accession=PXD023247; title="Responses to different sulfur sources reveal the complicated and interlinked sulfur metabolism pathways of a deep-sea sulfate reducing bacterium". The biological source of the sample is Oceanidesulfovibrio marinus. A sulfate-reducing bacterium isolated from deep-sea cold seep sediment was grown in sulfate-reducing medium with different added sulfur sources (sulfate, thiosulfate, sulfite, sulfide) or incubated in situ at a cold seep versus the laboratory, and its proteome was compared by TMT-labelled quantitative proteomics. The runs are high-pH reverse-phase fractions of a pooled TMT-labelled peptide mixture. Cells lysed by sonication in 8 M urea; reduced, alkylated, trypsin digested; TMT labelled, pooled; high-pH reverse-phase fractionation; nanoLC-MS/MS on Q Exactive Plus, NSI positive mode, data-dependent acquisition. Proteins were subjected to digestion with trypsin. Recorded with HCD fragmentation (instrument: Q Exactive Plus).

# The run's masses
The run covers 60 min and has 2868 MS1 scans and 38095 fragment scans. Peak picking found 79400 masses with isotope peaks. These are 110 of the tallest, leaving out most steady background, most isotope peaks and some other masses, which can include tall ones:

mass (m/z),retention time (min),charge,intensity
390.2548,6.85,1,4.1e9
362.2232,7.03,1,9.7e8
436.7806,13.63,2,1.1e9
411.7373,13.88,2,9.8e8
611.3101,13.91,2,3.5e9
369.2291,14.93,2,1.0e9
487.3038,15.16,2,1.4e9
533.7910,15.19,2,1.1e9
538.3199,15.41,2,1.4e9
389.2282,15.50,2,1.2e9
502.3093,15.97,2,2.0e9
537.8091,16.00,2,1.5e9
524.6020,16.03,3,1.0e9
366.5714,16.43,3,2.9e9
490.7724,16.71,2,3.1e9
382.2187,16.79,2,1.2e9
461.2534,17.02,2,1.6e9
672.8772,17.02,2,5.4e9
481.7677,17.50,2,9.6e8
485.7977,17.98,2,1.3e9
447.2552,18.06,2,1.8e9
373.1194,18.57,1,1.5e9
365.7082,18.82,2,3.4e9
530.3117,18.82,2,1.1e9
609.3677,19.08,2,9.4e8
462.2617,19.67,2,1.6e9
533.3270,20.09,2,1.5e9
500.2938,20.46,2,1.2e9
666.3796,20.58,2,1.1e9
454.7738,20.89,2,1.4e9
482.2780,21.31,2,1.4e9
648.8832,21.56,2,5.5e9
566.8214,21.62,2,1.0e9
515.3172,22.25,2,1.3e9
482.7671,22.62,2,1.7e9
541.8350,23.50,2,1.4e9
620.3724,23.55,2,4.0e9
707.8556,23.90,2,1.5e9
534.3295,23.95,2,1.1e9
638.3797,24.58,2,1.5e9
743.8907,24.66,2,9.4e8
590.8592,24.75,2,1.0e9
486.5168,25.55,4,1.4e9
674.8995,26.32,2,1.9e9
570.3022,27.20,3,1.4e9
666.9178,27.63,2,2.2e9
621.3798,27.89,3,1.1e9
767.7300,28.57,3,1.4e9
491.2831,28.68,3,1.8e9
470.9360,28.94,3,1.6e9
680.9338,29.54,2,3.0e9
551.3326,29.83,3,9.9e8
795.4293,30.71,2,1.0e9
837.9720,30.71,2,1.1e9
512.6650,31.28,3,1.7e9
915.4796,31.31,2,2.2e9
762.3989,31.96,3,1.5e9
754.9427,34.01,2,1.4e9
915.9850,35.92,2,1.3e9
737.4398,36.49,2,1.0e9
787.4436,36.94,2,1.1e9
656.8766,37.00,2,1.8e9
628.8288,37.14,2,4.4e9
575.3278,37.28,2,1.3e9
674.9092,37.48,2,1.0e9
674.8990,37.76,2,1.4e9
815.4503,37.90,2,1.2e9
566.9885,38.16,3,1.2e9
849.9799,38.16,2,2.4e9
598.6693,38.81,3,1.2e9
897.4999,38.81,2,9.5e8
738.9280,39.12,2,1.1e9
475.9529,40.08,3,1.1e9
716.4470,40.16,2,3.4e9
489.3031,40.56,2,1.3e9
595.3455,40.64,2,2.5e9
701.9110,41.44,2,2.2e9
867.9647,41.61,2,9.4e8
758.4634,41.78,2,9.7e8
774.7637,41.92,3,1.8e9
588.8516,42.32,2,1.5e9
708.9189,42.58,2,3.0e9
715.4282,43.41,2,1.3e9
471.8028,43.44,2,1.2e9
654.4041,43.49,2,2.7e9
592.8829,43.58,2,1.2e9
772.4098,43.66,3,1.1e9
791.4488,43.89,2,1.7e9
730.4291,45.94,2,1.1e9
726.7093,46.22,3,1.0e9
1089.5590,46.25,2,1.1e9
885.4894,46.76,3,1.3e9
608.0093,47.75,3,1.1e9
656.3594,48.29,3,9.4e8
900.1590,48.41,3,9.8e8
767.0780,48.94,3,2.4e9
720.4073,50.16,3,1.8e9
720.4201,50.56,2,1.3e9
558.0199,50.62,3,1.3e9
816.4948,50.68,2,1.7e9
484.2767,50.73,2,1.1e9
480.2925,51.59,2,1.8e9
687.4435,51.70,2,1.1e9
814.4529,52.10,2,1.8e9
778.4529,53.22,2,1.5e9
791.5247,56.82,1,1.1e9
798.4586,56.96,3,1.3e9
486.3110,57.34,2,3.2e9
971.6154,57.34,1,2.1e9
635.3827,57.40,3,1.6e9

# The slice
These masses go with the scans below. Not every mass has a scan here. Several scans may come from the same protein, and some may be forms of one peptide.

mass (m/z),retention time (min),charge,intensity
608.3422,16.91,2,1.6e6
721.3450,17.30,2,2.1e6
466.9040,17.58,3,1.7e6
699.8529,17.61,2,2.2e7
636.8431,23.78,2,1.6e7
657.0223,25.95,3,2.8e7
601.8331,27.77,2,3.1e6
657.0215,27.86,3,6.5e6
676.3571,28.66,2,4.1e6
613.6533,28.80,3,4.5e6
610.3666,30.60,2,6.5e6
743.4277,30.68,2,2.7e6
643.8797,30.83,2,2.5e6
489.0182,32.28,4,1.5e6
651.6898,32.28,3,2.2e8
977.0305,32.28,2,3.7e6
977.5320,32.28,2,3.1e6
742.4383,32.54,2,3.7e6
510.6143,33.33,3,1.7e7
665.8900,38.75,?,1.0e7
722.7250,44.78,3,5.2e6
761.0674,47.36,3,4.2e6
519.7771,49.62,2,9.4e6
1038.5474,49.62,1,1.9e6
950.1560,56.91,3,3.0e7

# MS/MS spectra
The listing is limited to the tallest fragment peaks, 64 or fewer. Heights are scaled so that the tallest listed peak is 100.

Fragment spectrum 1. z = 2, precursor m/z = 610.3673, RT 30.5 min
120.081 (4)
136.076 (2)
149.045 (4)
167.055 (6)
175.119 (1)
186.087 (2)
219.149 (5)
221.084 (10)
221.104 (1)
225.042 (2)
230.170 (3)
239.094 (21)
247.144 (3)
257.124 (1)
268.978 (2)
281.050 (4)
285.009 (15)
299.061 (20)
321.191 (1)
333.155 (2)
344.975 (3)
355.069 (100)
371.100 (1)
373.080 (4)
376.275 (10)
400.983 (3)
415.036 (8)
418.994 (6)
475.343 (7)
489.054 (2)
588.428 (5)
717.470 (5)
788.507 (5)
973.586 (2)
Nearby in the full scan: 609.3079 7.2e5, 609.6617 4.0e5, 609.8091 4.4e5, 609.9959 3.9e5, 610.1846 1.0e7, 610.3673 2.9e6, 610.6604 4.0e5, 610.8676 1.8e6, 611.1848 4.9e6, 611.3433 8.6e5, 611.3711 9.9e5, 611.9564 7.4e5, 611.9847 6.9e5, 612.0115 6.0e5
Peak assignments:
376.275  y1
475.343  y2
219.149  a2
788.507  y5
717.470  y4
588.428  y3
120.081  imm(F)
247.144  b2
230.170  intact tag
973.586  y7
ID: VFGQAELVK(+229.16) (firm, 99%)

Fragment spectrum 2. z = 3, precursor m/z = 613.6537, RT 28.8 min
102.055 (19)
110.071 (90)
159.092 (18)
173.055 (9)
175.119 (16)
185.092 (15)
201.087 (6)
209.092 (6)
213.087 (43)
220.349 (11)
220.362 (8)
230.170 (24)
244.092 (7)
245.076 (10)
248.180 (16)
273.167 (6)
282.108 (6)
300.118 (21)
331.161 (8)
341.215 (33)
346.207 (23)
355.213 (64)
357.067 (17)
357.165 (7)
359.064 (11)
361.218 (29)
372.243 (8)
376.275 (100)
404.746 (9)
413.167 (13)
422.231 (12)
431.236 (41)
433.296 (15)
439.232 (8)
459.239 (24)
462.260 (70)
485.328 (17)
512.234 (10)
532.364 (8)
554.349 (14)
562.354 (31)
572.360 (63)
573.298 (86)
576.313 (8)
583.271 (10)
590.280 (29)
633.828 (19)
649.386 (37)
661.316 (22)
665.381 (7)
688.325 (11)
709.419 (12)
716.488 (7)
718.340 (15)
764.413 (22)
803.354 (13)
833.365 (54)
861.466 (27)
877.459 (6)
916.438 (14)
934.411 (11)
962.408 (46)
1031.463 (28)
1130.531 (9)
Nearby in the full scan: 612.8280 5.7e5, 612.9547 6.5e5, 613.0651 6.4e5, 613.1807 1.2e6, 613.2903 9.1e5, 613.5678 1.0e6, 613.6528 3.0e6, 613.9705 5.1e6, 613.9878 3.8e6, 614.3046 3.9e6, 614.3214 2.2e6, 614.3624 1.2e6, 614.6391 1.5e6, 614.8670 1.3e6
Peak assignments:
110.071  imm(H)
573.298  y5
462.260  b7++
355.213  b5++
572.360  b4
213.087  internal DP
361.218  y3
1031.463  y9
230.170  intact tag
346.207  b5-H2O++
300.118  internal PDS
633.828  b10++
485.328  b3
175.119  y1
185.092  internal DP-CO
916.438  y8
554.349  b4-H2O
803.354  y7
709.419  b5
688.325  y6
1130.531  y10
404.746  b6++
372.243  b2
576.313  b9++
282.108  internal PDS-H2O
ID: (+229.16)-AALSHVDLDDPDSVR (firm, 99%)

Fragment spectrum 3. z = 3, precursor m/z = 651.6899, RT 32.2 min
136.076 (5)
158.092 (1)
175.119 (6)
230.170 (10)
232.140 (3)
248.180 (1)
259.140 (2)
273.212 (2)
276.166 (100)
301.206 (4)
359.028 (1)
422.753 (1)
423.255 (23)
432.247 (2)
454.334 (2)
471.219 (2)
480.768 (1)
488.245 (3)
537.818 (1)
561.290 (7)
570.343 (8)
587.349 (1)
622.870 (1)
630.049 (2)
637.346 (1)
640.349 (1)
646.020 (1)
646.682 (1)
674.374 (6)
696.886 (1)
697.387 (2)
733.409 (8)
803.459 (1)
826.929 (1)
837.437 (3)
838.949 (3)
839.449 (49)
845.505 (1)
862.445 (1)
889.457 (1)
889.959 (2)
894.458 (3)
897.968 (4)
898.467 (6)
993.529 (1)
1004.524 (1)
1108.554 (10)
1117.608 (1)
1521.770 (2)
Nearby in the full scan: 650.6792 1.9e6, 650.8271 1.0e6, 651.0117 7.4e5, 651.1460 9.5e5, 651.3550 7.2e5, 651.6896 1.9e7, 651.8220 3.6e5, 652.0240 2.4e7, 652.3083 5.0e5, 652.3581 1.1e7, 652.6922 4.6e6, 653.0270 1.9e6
Peak assignments:
276.166  y2
839.449  b11++
423.255  y5++
230.170  intact tag
1108.554  b8
733.409  b9++
570.343  internal DK(+229.16)P
561.290  b3
674.374  b4
175.119  y1
136.076  imm(Y)
301.206  b1
488.245  y4
837.437  b5
894.458  b6
259.140  y2-NH3
432.247  b2
471.219  y4-NH3
273.212  a1
697.387  y10++ iso1
993.529  b7
696.886  y10++
845.505  y5
826.929  y12++
480.768  y6++
640.349  y9++
158.092  y1-NH3
ID: (+229.16)-AMELYGVDK(+229.16)PDTR (firm, 99%)

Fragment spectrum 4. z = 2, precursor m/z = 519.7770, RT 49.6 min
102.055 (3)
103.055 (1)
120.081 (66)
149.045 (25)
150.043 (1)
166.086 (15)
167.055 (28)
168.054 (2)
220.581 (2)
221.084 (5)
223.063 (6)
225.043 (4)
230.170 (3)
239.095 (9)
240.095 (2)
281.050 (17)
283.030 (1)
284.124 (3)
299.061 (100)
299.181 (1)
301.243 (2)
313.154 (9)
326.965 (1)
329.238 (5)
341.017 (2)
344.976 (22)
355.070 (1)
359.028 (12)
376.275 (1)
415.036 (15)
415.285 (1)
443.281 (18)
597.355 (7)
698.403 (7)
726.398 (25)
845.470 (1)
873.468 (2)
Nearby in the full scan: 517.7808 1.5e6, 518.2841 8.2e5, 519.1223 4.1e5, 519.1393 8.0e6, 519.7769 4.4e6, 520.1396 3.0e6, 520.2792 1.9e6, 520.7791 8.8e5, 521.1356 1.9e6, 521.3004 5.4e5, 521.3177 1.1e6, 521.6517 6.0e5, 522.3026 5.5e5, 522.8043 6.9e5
Peak assignments:
120.081  imm(F)
726.398  b5
443.281  b2
166.086  y1
313.154  y2
698.403  a5
597.355  b4
329.238  b1
284.124  internal PGE
230.170  intact tag
102.055  imm(E)
873.468  b6
301.243  a1
845.470  a6
415.285  a2
ID: (+229.16)-VNPGEFF (firm, 98%)

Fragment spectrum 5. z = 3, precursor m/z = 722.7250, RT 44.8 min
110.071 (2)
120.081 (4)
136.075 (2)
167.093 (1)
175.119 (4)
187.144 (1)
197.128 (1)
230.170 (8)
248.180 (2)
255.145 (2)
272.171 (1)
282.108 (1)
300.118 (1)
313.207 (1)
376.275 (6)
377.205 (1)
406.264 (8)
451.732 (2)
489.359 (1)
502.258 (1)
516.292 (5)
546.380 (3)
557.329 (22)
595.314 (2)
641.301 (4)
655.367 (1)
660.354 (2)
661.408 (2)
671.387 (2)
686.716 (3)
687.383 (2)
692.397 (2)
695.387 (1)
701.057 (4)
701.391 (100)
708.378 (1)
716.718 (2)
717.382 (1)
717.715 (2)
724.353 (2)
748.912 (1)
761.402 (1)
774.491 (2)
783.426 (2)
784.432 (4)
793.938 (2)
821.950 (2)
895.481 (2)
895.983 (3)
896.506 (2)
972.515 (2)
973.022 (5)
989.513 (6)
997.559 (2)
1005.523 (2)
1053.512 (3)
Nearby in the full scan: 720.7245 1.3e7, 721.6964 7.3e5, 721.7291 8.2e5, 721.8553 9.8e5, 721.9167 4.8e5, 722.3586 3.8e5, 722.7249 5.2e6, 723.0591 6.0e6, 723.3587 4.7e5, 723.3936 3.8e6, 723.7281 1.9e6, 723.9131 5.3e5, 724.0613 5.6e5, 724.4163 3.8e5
Peak assignments:
701.391  precursor-CH4SO+++
557.329  y9++
230.170  intact tag
989.513  b7-CH4SO
516.292  y4
175.119  y1
120.081  imm(F)
895.983  y15++ iso1
1053.512  b7
896.506  y7-NH3
895.481  y15++
997.559  y8-NH3
660.354  b4-CH4SO
783.426  y6-NH3
821.950  y14++
255.145  y2-NH3
716.718  precursor-H2O+++
724.353  b4
671.387  y11++
595.314  b3
377.205  b1
272.171  y2
761.402  b5-CH4SO
655.367  y5-NH3
ID: (+229.16)-M(+15.99)FAETLDVTLQRPFPR (firm, 99%)

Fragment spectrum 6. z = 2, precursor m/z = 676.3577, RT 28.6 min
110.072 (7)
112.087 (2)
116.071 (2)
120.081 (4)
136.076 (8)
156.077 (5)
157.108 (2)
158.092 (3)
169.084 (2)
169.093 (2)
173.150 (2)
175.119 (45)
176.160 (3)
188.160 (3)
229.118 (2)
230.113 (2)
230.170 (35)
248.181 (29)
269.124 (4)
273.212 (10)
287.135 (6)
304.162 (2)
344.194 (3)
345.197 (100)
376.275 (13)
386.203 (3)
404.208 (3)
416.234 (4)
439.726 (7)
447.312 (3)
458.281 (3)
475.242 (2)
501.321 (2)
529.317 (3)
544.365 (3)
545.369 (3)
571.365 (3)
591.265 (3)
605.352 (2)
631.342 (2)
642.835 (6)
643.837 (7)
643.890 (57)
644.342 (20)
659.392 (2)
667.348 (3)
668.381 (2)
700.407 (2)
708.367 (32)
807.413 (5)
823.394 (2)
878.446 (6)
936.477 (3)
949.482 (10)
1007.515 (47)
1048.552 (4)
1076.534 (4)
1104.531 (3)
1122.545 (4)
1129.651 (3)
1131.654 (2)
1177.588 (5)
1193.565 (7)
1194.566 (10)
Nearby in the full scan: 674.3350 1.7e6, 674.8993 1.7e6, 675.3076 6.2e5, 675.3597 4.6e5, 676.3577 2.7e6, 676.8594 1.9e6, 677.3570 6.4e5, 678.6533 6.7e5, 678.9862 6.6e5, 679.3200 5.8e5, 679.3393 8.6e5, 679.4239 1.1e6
Peak assignments:
345.197  b1
1007.515  y9
175.119  y1
230.170  intact tag
708.367  y6
644.342  b4
949.482  b7
136.076  imm(Y)
287.135  y2-NH3
878.446  b6
807.413  b5
1177.588  b9
1048.552  b8
416.234  b2
158.092  y1-NH3
386.203  y3-NH3
667.348  precursor-H2O++
936.477  y8
529.317  b3
112.087  imm(R-NH3)
501.321  a3
304.162  y2
157.108  y1-H2O
823.394  y7
229.118  internal LD
ID: (+229.16)-N(+0.98)ALDYAAVER (firm, 99%)

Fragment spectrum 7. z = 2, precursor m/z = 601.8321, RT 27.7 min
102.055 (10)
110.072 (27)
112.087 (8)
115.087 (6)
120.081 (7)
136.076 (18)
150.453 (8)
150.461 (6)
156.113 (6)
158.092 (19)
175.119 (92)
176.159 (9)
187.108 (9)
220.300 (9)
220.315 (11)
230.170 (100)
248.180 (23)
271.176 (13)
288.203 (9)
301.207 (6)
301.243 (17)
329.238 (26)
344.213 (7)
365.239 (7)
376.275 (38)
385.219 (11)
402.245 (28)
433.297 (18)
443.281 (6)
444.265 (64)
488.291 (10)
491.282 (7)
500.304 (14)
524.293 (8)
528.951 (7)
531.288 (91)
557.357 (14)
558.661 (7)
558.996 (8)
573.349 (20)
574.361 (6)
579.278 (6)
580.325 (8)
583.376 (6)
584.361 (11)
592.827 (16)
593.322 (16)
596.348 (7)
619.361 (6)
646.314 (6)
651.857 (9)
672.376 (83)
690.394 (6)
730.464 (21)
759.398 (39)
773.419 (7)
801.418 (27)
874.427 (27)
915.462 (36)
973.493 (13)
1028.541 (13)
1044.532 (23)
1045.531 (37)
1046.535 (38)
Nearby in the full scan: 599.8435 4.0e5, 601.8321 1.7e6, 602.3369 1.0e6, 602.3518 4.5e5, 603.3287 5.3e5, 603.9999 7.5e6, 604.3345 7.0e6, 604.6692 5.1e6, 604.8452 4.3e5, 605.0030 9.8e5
Peak assignments:
230.170  intact tag
175.119  y1
531.288  y4
672.376  b4
444.265  b2
759.398  y6
915.462  b6
402.245  y3
874.427  y7
801.418  b5
329.238  b1
158.092  y1-NH3
301.243  a1
593.322  precursor-NH3++
592.827  precursor-H2O++
1028.541  b7
271.176  y2-NH3
385.219  y3-NH3
102.055  imm(E)
288.203  y2
112.087  imm(R-NH3)
773.419  a5
646.314  y5
ID: (+229.16)-VDIN(+0.98)ENLR (firm, 99%)

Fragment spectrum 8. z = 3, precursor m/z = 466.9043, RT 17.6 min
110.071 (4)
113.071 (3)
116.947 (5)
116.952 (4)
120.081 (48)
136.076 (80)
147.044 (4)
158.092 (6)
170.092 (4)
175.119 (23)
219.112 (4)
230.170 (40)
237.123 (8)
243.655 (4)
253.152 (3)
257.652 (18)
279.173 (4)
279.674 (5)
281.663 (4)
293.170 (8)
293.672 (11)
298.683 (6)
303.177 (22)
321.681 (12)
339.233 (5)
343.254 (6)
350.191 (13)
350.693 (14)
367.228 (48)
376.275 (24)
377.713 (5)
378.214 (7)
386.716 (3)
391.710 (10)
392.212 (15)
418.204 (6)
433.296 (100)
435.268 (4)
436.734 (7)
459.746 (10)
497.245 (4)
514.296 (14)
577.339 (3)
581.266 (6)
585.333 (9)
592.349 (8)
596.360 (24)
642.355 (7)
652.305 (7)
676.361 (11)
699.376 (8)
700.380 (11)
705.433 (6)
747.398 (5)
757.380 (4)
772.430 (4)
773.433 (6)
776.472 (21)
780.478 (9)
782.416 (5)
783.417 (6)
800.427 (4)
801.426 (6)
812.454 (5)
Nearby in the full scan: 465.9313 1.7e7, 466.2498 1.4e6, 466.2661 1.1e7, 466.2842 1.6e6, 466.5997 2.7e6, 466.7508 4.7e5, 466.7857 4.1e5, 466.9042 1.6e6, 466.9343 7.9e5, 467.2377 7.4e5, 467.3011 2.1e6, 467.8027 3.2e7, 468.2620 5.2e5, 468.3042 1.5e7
Peak assignments:
136.076  imm(Y)
120.081  imm(F)
230.170  intact tag
175.119  y1
303.177  y2
676.361  b5
652.305  y5
581.266  y4
158.092  y1-NH3
418.204  y3
747.398  b6
800.427  b7-H2O
ID: (+229.16)-FQGGGAAYDQR (firm, 99%)
Likely also present: (+229.16)-HFAGGTYGK(+229.16) [z=3] - y1 376.275, y2 433.296, b2 514.296, b3 585.333, y3 596.360, b4 642.355, b5 699.376

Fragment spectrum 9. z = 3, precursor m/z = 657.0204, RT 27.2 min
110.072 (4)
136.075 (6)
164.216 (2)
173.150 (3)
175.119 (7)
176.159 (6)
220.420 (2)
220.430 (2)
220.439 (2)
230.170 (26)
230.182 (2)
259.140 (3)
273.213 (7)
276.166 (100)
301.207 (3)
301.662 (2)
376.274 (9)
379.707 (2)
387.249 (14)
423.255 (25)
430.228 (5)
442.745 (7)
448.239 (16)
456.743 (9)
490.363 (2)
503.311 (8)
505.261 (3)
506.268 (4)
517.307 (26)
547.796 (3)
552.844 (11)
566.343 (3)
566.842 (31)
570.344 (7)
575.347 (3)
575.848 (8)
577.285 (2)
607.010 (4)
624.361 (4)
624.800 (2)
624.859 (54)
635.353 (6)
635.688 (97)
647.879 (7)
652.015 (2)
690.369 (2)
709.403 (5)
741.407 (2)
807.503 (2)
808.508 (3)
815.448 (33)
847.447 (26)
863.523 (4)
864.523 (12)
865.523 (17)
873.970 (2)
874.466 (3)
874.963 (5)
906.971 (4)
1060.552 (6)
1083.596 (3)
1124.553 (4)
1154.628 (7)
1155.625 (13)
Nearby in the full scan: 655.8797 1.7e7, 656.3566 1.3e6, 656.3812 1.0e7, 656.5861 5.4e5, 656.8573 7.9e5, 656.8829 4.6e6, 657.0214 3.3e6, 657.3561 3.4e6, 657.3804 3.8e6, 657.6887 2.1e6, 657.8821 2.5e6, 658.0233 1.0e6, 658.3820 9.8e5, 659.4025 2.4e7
Against scan 3, the neutral mass is about 15.99 Da heavier. Shared peaks include that scan's b1, y1, y2 and y5++. Shifted by that mass, divided by the ion's charge: that scan's b2 to 448.239, b3 to 577.285, b4 to 690.369, b8 to 1124.553, b9++ to 741.407.
Peak assignments:
276.166  y2
635.688  precursor-CH4SO+++
230.170  intact tag
847.447  b11++
423.255  y5++
448.239  b2
570.344  internal DK(+229.16)P
175.119  y1
273.213  a1
136.075  imm(Y)
1060.552  b8-CH4SO
430.228  b2-H2O
1124.553  b8
259.140  y2-NH3
301.207  b1
741.407  b9++
577.285  b3
690.369  b4
ID: (+229.16)-AM(+15.99)ELYGVDK(+229.16)PDTR (firm, 99%)

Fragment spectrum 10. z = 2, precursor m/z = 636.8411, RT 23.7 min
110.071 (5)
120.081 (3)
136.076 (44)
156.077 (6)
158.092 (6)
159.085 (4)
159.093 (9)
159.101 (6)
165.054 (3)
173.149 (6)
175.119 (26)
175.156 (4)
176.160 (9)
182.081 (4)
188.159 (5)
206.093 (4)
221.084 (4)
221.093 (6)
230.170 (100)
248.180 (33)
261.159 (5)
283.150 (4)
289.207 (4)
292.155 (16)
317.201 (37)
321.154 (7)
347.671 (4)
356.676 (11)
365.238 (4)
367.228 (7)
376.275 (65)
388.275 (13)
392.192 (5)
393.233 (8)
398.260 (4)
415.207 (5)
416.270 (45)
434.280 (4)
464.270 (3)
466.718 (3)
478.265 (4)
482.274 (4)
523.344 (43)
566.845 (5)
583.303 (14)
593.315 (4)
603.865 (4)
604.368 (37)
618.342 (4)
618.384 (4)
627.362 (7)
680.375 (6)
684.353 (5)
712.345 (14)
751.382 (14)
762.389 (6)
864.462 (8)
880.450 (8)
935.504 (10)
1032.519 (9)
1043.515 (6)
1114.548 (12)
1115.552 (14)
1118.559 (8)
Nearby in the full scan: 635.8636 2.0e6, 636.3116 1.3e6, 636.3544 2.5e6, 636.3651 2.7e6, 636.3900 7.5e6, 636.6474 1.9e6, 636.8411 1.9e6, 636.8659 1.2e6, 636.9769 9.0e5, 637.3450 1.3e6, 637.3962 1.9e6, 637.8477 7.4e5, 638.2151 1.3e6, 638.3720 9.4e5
Peak assignments:
230.170  intact tag
136.076  imm(Y)
175.119  y1
751.382  b5
935.504  b7
864.462  b6
393.233  b1
880.450  y8
321.154  y2-NH3
680.375  y6
158.092  y1-NH3
392.192  y3-NH3
593.315  b3
365.238  a1
464.270  b2
ID: (+229.16)-YAESAIAYR (firm, 99%)

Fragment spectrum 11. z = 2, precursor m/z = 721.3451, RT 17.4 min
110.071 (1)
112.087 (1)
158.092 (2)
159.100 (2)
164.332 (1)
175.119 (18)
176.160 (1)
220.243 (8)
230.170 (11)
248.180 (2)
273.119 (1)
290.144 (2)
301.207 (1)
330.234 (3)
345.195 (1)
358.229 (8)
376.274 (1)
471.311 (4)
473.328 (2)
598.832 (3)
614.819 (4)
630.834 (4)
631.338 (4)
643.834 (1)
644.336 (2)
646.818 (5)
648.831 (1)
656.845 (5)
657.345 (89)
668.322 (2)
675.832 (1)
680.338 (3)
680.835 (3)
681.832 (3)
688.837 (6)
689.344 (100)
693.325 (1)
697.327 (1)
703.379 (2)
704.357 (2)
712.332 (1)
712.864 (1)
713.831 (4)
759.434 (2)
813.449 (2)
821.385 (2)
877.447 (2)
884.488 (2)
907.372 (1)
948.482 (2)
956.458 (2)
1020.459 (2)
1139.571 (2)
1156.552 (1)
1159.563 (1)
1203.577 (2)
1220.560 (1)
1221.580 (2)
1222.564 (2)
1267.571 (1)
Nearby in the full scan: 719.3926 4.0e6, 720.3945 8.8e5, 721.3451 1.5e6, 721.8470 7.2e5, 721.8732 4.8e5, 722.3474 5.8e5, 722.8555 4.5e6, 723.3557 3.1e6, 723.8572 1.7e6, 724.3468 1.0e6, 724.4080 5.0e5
Peak assignments:
689.344  precursor-CH4SO++
175.119  y1
230.170  intact tag
358.229  b1
471.311  b2
631.338  b3
330.234  a1
1020.459  y9-CH4SO
948.482  b6
290.144  y2
158.092  y1-NH3
884.488  b6-CH4SO
813.449  b5-CH4SO
877.447  b5
907.372  y8-CH4SO
273.119  y2-NH3
1267.571  b9
112.087  imm(R-NH3)
712.332  precursor-H2O++
ID: (+229.16)-QLC(+57.02)M(+15.99)VAGM(+15.99)DR (good, 90%)

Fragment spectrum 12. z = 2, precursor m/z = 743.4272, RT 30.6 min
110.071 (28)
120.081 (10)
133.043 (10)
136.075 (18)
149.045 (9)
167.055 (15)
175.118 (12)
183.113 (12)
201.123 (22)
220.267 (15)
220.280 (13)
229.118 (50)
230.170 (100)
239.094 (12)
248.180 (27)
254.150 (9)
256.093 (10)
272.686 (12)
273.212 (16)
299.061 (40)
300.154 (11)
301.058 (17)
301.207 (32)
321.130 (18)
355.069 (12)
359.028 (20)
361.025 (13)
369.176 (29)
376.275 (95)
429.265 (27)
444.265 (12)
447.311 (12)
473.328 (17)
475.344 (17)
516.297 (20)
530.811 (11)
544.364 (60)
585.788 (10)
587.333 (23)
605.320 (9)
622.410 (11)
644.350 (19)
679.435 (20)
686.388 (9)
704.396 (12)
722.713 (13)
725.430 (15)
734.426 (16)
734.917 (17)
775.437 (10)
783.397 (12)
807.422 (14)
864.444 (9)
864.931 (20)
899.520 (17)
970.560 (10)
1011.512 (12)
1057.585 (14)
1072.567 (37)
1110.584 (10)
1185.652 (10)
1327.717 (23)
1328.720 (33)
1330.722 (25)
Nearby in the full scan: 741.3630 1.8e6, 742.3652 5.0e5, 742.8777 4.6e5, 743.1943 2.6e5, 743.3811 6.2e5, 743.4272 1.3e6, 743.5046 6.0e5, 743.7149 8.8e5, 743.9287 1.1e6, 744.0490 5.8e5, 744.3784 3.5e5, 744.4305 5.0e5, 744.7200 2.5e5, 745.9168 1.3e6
Peak assignments:
230.170  intact tag
376.275  y1
301.207  b1
429.265  b2
587.333  b4
679.435  y4
516.297  b3
644.350  b5
136.075  imm(Y)
734.917  precursor-NH3++
475.344  y2
899.520  y6
734.426  precursor-H2O++
273.212  a1
1057.585  y8
807.422  b6
1011.512  b8
622.410  y3
1185.652  y9
120.081  imm(F)
970.560  y7
1110.584  b9
864.444  b7
ID: (+229.16)-AQSAGYGFVK(+229.16) (firm, 99%)

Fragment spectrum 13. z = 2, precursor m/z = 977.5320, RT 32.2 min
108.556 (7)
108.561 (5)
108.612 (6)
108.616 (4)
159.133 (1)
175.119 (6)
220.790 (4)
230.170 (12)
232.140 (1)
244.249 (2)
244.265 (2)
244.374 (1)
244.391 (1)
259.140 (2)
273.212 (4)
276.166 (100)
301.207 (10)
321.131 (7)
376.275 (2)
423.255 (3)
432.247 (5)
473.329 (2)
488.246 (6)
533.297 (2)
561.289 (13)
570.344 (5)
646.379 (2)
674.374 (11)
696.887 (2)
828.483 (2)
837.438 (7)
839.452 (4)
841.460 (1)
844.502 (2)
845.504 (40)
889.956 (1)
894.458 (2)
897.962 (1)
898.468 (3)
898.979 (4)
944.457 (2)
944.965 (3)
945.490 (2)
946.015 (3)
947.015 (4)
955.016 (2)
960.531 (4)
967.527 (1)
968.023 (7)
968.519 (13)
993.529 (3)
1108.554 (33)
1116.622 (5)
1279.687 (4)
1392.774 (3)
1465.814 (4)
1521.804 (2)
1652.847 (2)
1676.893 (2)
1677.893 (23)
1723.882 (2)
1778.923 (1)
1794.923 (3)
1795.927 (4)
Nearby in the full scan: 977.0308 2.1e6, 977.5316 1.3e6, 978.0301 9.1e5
Peak assignments:
276.166  y2
845.504  y5
1108.554  b8
1677.893  b11
561.289  b3
968.519  precursor-NH3++
230.170  intact tag
674.374  b4
301.207  b1
837.438  b5
968.023  precursor-H2O++
175.119  y1
488.246  y4
1116.622  y8
432.247  b2
570.344  internal DK(+229.16)P
1279.687  y9
273.212  a1
1465.814  b9
839.452  b11++
960.531  y6
1392.774  y10
993.529  b7
894.458  b6
1652.847  y12
1521.804  y11
696.887  y10++
828.483  y5-NH3
259.140  y2-NH3
646.379  a4
533.297  a3
ID: (+229.16)-AMELYGVDK(+229.16)PDTR at M+1 (firm, 99%)

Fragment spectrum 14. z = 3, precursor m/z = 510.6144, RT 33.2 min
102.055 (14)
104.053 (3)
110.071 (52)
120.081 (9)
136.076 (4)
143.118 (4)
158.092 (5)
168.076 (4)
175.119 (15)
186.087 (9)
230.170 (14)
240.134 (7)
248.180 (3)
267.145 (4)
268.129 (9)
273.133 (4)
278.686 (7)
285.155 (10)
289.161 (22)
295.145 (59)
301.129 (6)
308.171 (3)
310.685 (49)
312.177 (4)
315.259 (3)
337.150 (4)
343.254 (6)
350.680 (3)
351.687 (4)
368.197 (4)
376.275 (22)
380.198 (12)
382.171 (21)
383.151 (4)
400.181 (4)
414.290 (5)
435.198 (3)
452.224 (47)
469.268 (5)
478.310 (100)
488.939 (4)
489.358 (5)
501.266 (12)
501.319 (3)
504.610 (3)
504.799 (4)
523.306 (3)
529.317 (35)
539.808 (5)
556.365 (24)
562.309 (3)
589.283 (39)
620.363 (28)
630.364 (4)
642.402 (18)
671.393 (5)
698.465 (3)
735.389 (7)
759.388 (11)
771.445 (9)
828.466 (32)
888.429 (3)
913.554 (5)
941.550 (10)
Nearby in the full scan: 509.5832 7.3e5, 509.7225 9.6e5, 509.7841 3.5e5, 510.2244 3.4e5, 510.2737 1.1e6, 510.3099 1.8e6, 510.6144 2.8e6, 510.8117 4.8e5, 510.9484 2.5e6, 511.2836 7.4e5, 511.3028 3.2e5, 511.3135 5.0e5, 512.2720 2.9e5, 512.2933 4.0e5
Peak assignments:
295.145  y5++
110.071  imm(H)
452.224  y4
589.283  y5
529.317  b3
828.466  b6
289.161  y3
642.402  b4
175.119  y1
102.055  imm(E)
230.170  intact tag
380.198  y7++
501.266  y9++
759.388  y7
941.550  b7
771.445  b5
343.254  b1
301.129  internal HY
158.092  y1-NH3
913.554  a7
414.290  b2
539.808  b8++
136.076  imm(Y)
273.133  internal HY-CO
351.687  y6++
435.198  y4-NH3
315.259  a1
888.429  y8
308.171  internal GIH
504.610  precursor-H2O+++
501.319  a3
ID: (+229.16)-IADLEGIHYGGR (firm, 99%)

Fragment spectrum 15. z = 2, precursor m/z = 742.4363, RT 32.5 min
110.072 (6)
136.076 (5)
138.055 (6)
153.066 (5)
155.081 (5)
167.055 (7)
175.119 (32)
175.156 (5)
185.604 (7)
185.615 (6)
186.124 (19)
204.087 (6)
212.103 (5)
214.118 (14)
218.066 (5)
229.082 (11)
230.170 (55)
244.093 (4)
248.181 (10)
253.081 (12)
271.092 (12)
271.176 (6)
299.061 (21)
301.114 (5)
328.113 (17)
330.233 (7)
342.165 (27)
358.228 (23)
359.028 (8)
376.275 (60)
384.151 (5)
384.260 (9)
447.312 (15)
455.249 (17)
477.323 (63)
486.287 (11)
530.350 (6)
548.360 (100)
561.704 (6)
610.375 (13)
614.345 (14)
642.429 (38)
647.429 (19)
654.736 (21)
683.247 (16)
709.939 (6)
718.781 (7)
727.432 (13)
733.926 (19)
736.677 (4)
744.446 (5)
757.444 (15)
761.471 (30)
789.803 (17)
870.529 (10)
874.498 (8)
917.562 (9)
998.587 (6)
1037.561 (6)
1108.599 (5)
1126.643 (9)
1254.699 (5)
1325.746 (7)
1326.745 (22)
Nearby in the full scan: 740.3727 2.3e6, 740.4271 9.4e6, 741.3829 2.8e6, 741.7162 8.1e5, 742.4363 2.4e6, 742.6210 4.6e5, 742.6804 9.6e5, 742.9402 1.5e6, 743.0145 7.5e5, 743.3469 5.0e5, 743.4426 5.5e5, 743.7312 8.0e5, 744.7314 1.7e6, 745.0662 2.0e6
Peak assignments:
376.275  y1
230.170  intact tag
358.228  b1
733.926  precursor-NH3++
757.444  y4
447.312  y2
614.345  b3
610.375  y3
727.432  b4
486.287  b2
870.529  y5
1126.643  y7
874.498  b5
330.233  a1
998.587  y6
1037.561  b6
1108.599  b7
136.076  imm(Y)
ID: (+229.16)-QQQLFYAK(+229.16) (firm, 99%)

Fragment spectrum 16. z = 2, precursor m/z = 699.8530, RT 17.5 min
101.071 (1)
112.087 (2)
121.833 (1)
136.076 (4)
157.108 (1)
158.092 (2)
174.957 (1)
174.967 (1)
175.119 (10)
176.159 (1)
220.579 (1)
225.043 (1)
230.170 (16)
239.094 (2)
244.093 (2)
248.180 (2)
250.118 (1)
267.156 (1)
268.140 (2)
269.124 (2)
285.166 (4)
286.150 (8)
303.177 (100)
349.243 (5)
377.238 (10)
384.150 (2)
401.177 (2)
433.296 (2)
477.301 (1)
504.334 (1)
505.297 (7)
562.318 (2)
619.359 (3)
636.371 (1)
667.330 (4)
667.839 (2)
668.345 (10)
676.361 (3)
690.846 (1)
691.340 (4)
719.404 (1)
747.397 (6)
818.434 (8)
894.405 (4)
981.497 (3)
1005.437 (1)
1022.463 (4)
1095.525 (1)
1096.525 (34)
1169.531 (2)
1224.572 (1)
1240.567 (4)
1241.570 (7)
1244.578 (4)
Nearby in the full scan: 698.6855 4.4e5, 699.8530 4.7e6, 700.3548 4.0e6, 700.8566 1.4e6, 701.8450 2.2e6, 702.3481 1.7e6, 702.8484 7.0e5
Same neutral mass as scan 8, in a different charge state and at about the same time. The peaks in common include scan 8's b5, b6, y1 and y2.
Peak assignments:
303.177  y2
1096.525  b9
230.170  intact tag
377.238  b1
175.119  y1
818.434  b7
286.150  y2-NH3
505.297  b2
747.397  b6
349.243  a1
136.076  imm(Y)
894.405  y9
1022.463  y10
285.166  y2-H2O
691.340  precursor-NH3++
981.497  b8
676.361  b5
562.318  b3
158.092  y1-NH3
401.177  y3-NH3
112.087  imm(R-NH3)
244.093  internal DQ
477.301  a2
157.108  y1-H2O
690.846  precursor-H2O++
1224.572  b10
1005.437  y10-NH3
101.071  imm(Q)
719.404  a6
ID: (+229.16)-FQGGGAAYDQR (firm, 99%)

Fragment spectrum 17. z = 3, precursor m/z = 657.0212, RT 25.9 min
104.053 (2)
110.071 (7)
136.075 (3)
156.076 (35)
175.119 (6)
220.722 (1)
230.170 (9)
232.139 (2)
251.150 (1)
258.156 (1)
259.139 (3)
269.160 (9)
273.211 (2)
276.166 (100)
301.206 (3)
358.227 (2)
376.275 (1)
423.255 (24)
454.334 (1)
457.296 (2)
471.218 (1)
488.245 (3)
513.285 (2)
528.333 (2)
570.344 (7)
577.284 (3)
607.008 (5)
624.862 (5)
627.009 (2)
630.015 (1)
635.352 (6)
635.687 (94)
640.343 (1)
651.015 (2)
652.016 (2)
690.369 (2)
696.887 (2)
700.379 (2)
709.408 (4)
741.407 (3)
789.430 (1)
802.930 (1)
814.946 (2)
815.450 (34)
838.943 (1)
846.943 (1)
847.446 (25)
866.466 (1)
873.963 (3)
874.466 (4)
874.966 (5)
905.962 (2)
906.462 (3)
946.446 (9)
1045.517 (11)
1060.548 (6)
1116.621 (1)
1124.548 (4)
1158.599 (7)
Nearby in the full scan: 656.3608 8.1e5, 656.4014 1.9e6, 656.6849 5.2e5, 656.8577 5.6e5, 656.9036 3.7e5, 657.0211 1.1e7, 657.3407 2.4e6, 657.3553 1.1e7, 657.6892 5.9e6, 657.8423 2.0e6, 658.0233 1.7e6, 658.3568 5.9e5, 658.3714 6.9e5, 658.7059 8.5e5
Same precursor as scan 9. Shared peaks include scan 9's b3, b4, b8, b9++, b11++, y1, y2 and y5++.
Peak assignments:
276.166  y2
635.687  precursor-CH4SO+++
847.446  b11++
423.255  y5++
230.170  intact tag
570.344  internal DK(+229.16)P
1060.548  b8-CH4SO
175.119  y1
1124.548  b8
741.407  b9++
577.284  b3
259.139  y2-NH3
136.075  imm(Y)
301.206  b1
488.245  y4
513.285  b3-CH4SO
104.053  imm(M)
273.211  a1
651.015  precursor-H2O+++
696.887  y10++
690.369  b4
789.430  b5-CH4SO
471.218  y4-NH3
258.156  y2-H2O
640.343  y9++
1116.621  y8
ID: (+229.16)-AM(+15.99)ELYGVDK(+229.16)PDTR (firm, 99%)

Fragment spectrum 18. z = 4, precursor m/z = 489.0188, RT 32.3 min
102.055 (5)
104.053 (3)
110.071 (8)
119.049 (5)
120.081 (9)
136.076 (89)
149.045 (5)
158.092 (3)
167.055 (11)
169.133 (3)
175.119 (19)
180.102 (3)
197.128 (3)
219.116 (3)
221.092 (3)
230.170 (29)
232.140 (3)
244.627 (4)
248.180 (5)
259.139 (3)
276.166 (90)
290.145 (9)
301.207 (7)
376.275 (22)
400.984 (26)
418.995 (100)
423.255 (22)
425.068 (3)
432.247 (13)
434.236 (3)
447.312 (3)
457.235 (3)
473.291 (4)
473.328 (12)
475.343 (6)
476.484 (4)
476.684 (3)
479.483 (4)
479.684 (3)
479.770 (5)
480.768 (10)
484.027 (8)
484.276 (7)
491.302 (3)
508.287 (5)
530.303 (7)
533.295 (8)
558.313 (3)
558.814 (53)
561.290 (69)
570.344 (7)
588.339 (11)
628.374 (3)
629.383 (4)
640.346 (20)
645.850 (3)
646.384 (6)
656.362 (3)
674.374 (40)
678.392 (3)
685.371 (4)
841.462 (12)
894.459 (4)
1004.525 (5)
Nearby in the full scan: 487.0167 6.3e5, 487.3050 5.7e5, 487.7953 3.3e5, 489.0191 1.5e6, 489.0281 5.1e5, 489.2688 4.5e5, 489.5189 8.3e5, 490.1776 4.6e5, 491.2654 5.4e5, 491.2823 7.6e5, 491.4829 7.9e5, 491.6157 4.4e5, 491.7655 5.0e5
Same neutral mass as scan 3, in a different charge state and at about the same time. The peaks in common include scan 3's b3, b4, b6, y1, y2, y5++, y6++ and y9++.
Peak assignments:
276.166  y2
136.076  imm(Y)
561.290  b3
558.814  y8++
674.374  b4
230.170  intact tag
423.255  y5++
640.346  y9++
175.119  y1
432.247  b2
480.768  y6++
533.295  a3
530.303  y7++
301.207  b1
570.344  internal DK(+229.16)P
102.055  imm(E)
685.371  internal DK(+229.16)PD
894.459  b6
629.383  internal GVDK(+229.16)
473.291  internal DK(+229.16)
244.627  y4++
158.092  y1-NH3
221.092  internal YG
104.053  imm(M)
259.139  y2-NH3
656.362  b4-H2O
ID: (+229.16)-AMELYGVDK(+229.16)PDTR (firm, 99%)

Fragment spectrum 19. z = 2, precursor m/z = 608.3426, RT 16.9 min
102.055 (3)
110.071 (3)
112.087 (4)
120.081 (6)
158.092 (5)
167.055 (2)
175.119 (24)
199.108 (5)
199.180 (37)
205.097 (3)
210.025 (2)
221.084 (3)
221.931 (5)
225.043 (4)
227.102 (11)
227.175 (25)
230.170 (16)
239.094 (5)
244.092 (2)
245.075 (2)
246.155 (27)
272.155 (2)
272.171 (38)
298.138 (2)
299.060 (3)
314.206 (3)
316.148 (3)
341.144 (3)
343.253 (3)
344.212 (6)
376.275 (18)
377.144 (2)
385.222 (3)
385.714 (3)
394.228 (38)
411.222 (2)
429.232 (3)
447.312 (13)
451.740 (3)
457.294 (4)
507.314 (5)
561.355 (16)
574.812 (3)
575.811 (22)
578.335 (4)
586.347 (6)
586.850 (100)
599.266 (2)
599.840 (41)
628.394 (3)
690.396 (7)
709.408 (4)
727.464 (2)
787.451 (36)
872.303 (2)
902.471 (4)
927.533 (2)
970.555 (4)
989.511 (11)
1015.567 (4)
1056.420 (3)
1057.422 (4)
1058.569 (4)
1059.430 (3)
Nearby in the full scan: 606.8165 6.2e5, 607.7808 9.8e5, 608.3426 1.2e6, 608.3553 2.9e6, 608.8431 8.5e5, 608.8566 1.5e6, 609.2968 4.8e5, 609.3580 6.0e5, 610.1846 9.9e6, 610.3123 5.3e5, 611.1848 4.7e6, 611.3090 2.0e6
Peak assignments:
394.228  y5++
199.180  a2
787.451  y5
227.175  b2
376.275  y1
561.355  y3
230.170  intact tag
447.312  y2
989.511  y7
227.102  internal PE
690.396  y4
199.108  internal PE-CO
902.471  y6
451.740  y6++
316.148  internal LSD
341.144  internal PEN
429.232  b4
385.714  y5-NH3++
314.206  b3
385.222  y5-H2O++
102.055  imm(E)
244.092  internal EN
298.138  internal LSD-H2O
411.222  b4-H2O
ID: ILSDPENAK(+229.16) (firm, 99%)

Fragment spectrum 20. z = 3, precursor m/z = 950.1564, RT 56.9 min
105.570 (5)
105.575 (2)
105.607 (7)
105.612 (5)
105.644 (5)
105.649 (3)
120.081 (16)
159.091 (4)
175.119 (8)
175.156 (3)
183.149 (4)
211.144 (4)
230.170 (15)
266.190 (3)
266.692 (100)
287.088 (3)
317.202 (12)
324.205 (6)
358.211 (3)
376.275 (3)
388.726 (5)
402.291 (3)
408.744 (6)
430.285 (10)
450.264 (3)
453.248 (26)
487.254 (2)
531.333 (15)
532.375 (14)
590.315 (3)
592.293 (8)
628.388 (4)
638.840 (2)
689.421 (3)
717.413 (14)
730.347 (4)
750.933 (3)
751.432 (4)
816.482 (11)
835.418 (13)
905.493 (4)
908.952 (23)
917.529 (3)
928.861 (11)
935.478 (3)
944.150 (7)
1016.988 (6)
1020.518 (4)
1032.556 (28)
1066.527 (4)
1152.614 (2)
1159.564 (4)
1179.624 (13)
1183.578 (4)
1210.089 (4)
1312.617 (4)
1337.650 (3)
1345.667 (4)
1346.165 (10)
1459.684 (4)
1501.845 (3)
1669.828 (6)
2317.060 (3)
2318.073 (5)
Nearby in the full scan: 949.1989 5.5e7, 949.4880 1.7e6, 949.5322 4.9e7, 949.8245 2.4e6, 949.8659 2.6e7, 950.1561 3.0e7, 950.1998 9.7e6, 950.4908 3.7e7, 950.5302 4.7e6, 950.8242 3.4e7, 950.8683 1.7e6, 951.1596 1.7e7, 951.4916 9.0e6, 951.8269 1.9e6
Peak assignments:
266.692  y2++
1032.556  b7
453.248  y5++
908.952  y12++
120.081  imm(F)
531.333  b3
230.170  intact tag
717.413  b4
532.375  y2
835.418  y11++
1179.624  b8
317.202  b1
816.482  b5
430.285  b2
592.293  y7++
175.119  y1
944.150  precursor-H2O+++
1016.988  y14++
1669.828  y11
324.205  y3++
2318.073  b17 iso1
388.726  y4++
1210.089  y17++
183.149  internal PL-CO
1066.527  y15++
211.144  internal PL
730.347  y9++
1020.518  y6
1312.617  y8
1183.578  y7
159.091  imm(W)
905.493  y5
1159.564  y16++
1459.684  y9
917.529  b6
402.291  a2
2317.060  b17
689.421  a4
358.211  internal FPL
487.254  internal PLFE
ID: (+229.16)-SLTWVTDFPLFEYDEEDK(+229.16)R (firm, 99%)

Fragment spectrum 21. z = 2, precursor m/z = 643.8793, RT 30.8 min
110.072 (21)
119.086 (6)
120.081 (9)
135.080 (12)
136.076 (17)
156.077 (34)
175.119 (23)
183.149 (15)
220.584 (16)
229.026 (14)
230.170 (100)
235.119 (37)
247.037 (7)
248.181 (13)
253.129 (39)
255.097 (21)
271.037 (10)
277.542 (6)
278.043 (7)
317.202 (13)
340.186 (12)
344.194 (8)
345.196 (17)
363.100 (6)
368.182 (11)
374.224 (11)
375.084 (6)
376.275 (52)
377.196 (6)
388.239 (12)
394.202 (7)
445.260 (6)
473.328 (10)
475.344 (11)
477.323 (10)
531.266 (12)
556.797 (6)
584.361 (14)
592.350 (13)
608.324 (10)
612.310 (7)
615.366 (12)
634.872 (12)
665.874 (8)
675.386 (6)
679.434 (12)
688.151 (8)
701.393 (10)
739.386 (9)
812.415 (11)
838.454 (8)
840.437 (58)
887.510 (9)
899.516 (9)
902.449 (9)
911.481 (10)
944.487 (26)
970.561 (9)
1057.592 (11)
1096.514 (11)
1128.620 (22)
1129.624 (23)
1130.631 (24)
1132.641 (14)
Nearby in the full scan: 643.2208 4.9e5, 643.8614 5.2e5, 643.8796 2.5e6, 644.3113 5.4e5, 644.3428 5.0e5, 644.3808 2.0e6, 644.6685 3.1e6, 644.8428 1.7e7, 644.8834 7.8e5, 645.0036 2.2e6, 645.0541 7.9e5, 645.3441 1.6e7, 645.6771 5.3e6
Compared with scan 12, this peptide measures about 199.10 Da lighter. The peaks in common include that scan's y1, y2, y4, y6 and y7. Moved by the same mass: scan 12's b3 to 317.202 (b1 here), b4 to 388.239 (b2 here), b5 to 445.260 (b3 here), b6 to 608.324 (b4 here), b8 to 812.415 (b6 here).
Peak assignments:
230.170  intact tag
376.275  y1
136.076  imm(Y)
317.202  b1
388.239  b2
634.872  precursor-H2O++
679.434  y4
812.415  b6
475.344  y2
911.481  b7
608.324  b4
120.081  imm(F)
899.516  y6
970.561  y7
445.260  b3
ID: (+229.16)-SAGYGFVK(+229.16) (firm, 98%)

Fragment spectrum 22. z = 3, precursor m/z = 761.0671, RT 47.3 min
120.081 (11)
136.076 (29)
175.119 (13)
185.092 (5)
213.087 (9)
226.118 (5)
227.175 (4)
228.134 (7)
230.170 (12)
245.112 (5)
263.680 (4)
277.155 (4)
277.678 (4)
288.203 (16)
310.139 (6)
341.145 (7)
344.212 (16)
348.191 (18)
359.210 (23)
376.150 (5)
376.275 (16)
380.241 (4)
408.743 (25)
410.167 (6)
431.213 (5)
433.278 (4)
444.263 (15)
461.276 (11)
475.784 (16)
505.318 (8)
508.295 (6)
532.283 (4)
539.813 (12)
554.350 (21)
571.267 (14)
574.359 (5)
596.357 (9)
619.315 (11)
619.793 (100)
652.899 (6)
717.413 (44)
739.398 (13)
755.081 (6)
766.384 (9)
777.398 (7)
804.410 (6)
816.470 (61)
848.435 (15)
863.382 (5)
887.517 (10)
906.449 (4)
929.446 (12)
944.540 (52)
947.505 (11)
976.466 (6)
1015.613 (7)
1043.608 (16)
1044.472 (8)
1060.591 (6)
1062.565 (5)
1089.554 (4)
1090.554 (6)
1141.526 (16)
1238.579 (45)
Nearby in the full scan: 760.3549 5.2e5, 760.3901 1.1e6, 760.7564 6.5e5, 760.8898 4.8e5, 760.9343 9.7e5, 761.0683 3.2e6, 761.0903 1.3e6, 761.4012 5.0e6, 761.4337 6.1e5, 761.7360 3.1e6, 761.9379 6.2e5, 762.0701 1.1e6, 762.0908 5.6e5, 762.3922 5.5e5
Peak assignments:
619.793  y11++
944.540  b7
1238.579  y11
717.413  b4
136.076  imm(Y)
554.350  b3
1043.608  b8
1141.526  y10
344.212  b1
571.267  y10++
175.119  y1
929.446  y8
230.170  intact tag
619.315  y6
120.081  imm(F)
887.517  b6
213.087  internal PD
766.384  y7
1044.472  y9
1015.613  a8
228.134  internal VAG
310.139  internal PPD
185.092  internal PD-CO
376.150  internal PDY
532.283  y5
277.155  internal LY
ID: (+229.16)-NPLYVAGVPPDYFSATGQR (firm, 99%)

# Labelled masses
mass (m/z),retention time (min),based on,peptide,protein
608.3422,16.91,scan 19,ILSDPENAK(+229.16),aspS
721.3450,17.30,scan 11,(+229.16)-QLC(+57.02)M(+15.99)VAGM(+15.99)DR,aspS
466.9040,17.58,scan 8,(+229.16)-FQGGGAAYDQR,Phosphoenolpyruvate synthase (A0A6P1ZC08)
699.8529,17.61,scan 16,(+229.16)-FQGGGAAYDQR,Phosphoenolpyruvate synthase (A0A6P1ZC08)
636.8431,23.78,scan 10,(+229.16)-YAESAIAYR,Phosphoenolpyruvate synthase (A0A6P1ZC08)
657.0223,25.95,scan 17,(+229.16)-AM(+15.99)ELYGVDK(+229.16)PDTR,aspS
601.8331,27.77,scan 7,(+229.16)-VDIN(+0.98)ENLR,aspS
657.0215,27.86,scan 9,(+229.16)-AM(+15.99)ELYGVDK(+229.16)PDTR,aspS
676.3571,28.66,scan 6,(+229.16)-N(+0.98)ALDYAAVER,malQ
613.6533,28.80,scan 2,(+229.16)-AALSHVDLDDPDSVR,Phosphoenolpyruvate synthase (A0A6P1ZC08)
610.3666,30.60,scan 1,VFGQAELVK(+229.16),aspS
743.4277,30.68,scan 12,(+229.16)-AQSAGYGFVK(+229.16),NAD(P)/FAD-dependent oxidoreductase (A0ABX6NKQ7)
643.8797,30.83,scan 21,(+229.16)-SAGYGFVK(+229.16),NAD(P)/FAD-dependent oxidoreductase (A0ABX6NKQ7)
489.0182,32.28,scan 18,(+229.16)-AMELYGVDK(+229.16)PDTR,aspS
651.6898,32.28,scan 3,(+229.16)-AMELYGVDK(+229.16)PDTR,aspS
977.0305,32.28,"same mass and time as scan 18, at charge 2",(+229.16)-AMELYGVDK(+229.16)PDTR,aspS
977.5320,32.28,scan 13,(+229.16)-AMELYGVDK(+229.16)PDTR at M+1,aspS
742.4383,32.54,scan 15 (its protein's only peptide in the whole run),(+229.16)-QQQLFYAK(+229.16),Class I SAM-dependent methyltransferase (A0ABX6NMW6) (rests on one peptide)
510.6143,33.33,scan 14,(+229.16)-IADLEGIHYGGR,Phosphoenolpyruvate synthase (A0A6P1ZC08)
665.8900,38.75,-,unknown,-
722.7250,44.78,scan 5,(+229.16)-M(+15.99)FAETLDVTLQRPFPR,aspS
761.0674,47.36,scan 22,(+229.16)-NPLYVAGVPPDYFSATGQR,malQ
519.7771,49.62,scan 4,(+229.16)-VNPGEFF,aspS
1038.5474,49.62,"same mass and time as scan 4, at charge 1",(+229.16)-VNPGEFF,aspS
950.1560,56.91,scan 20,(+229.16)-SLTWVTDFPLFEYDEEDK(+229.16)R,aspS

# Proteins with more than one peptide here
- Scans 1, 3, 4, 5, 7, 9, 11, 13, 17, 18, 19 and 20: 8 peptides of Aspartate--tRNA(Asp/Asn) ligase (aspS, A0A6P1ZJT6). These scans cover residues 144-151, 212-218, 229-238, 285-300, 306-318, 337-345, 447-465 and 484-492 of its 613 residues.
- Scans 2, 8, 10, 14 and 16: 4 peptides of Phosphoenolpyruvate synthase (DQK91_21265, A0A6P1ZC08). These scans cover residues 42-53, 171-185, 275-283 and 756-766 of its 843 residues.
- Scans 6 and 22: 2 peptides of 4-alpha-glucanotransferase (malQ, A0A6P1ZKN4). These scans cover residues 98-107 and 242-260 of its 498 residues.
- Scans 12 and 21: 2 peptides of NAD(P)/FAD-dependent oxidoreductase (E8L03_06070, A0ABX6NKQ7). These scans cover residues 385-394 of its 458 residues.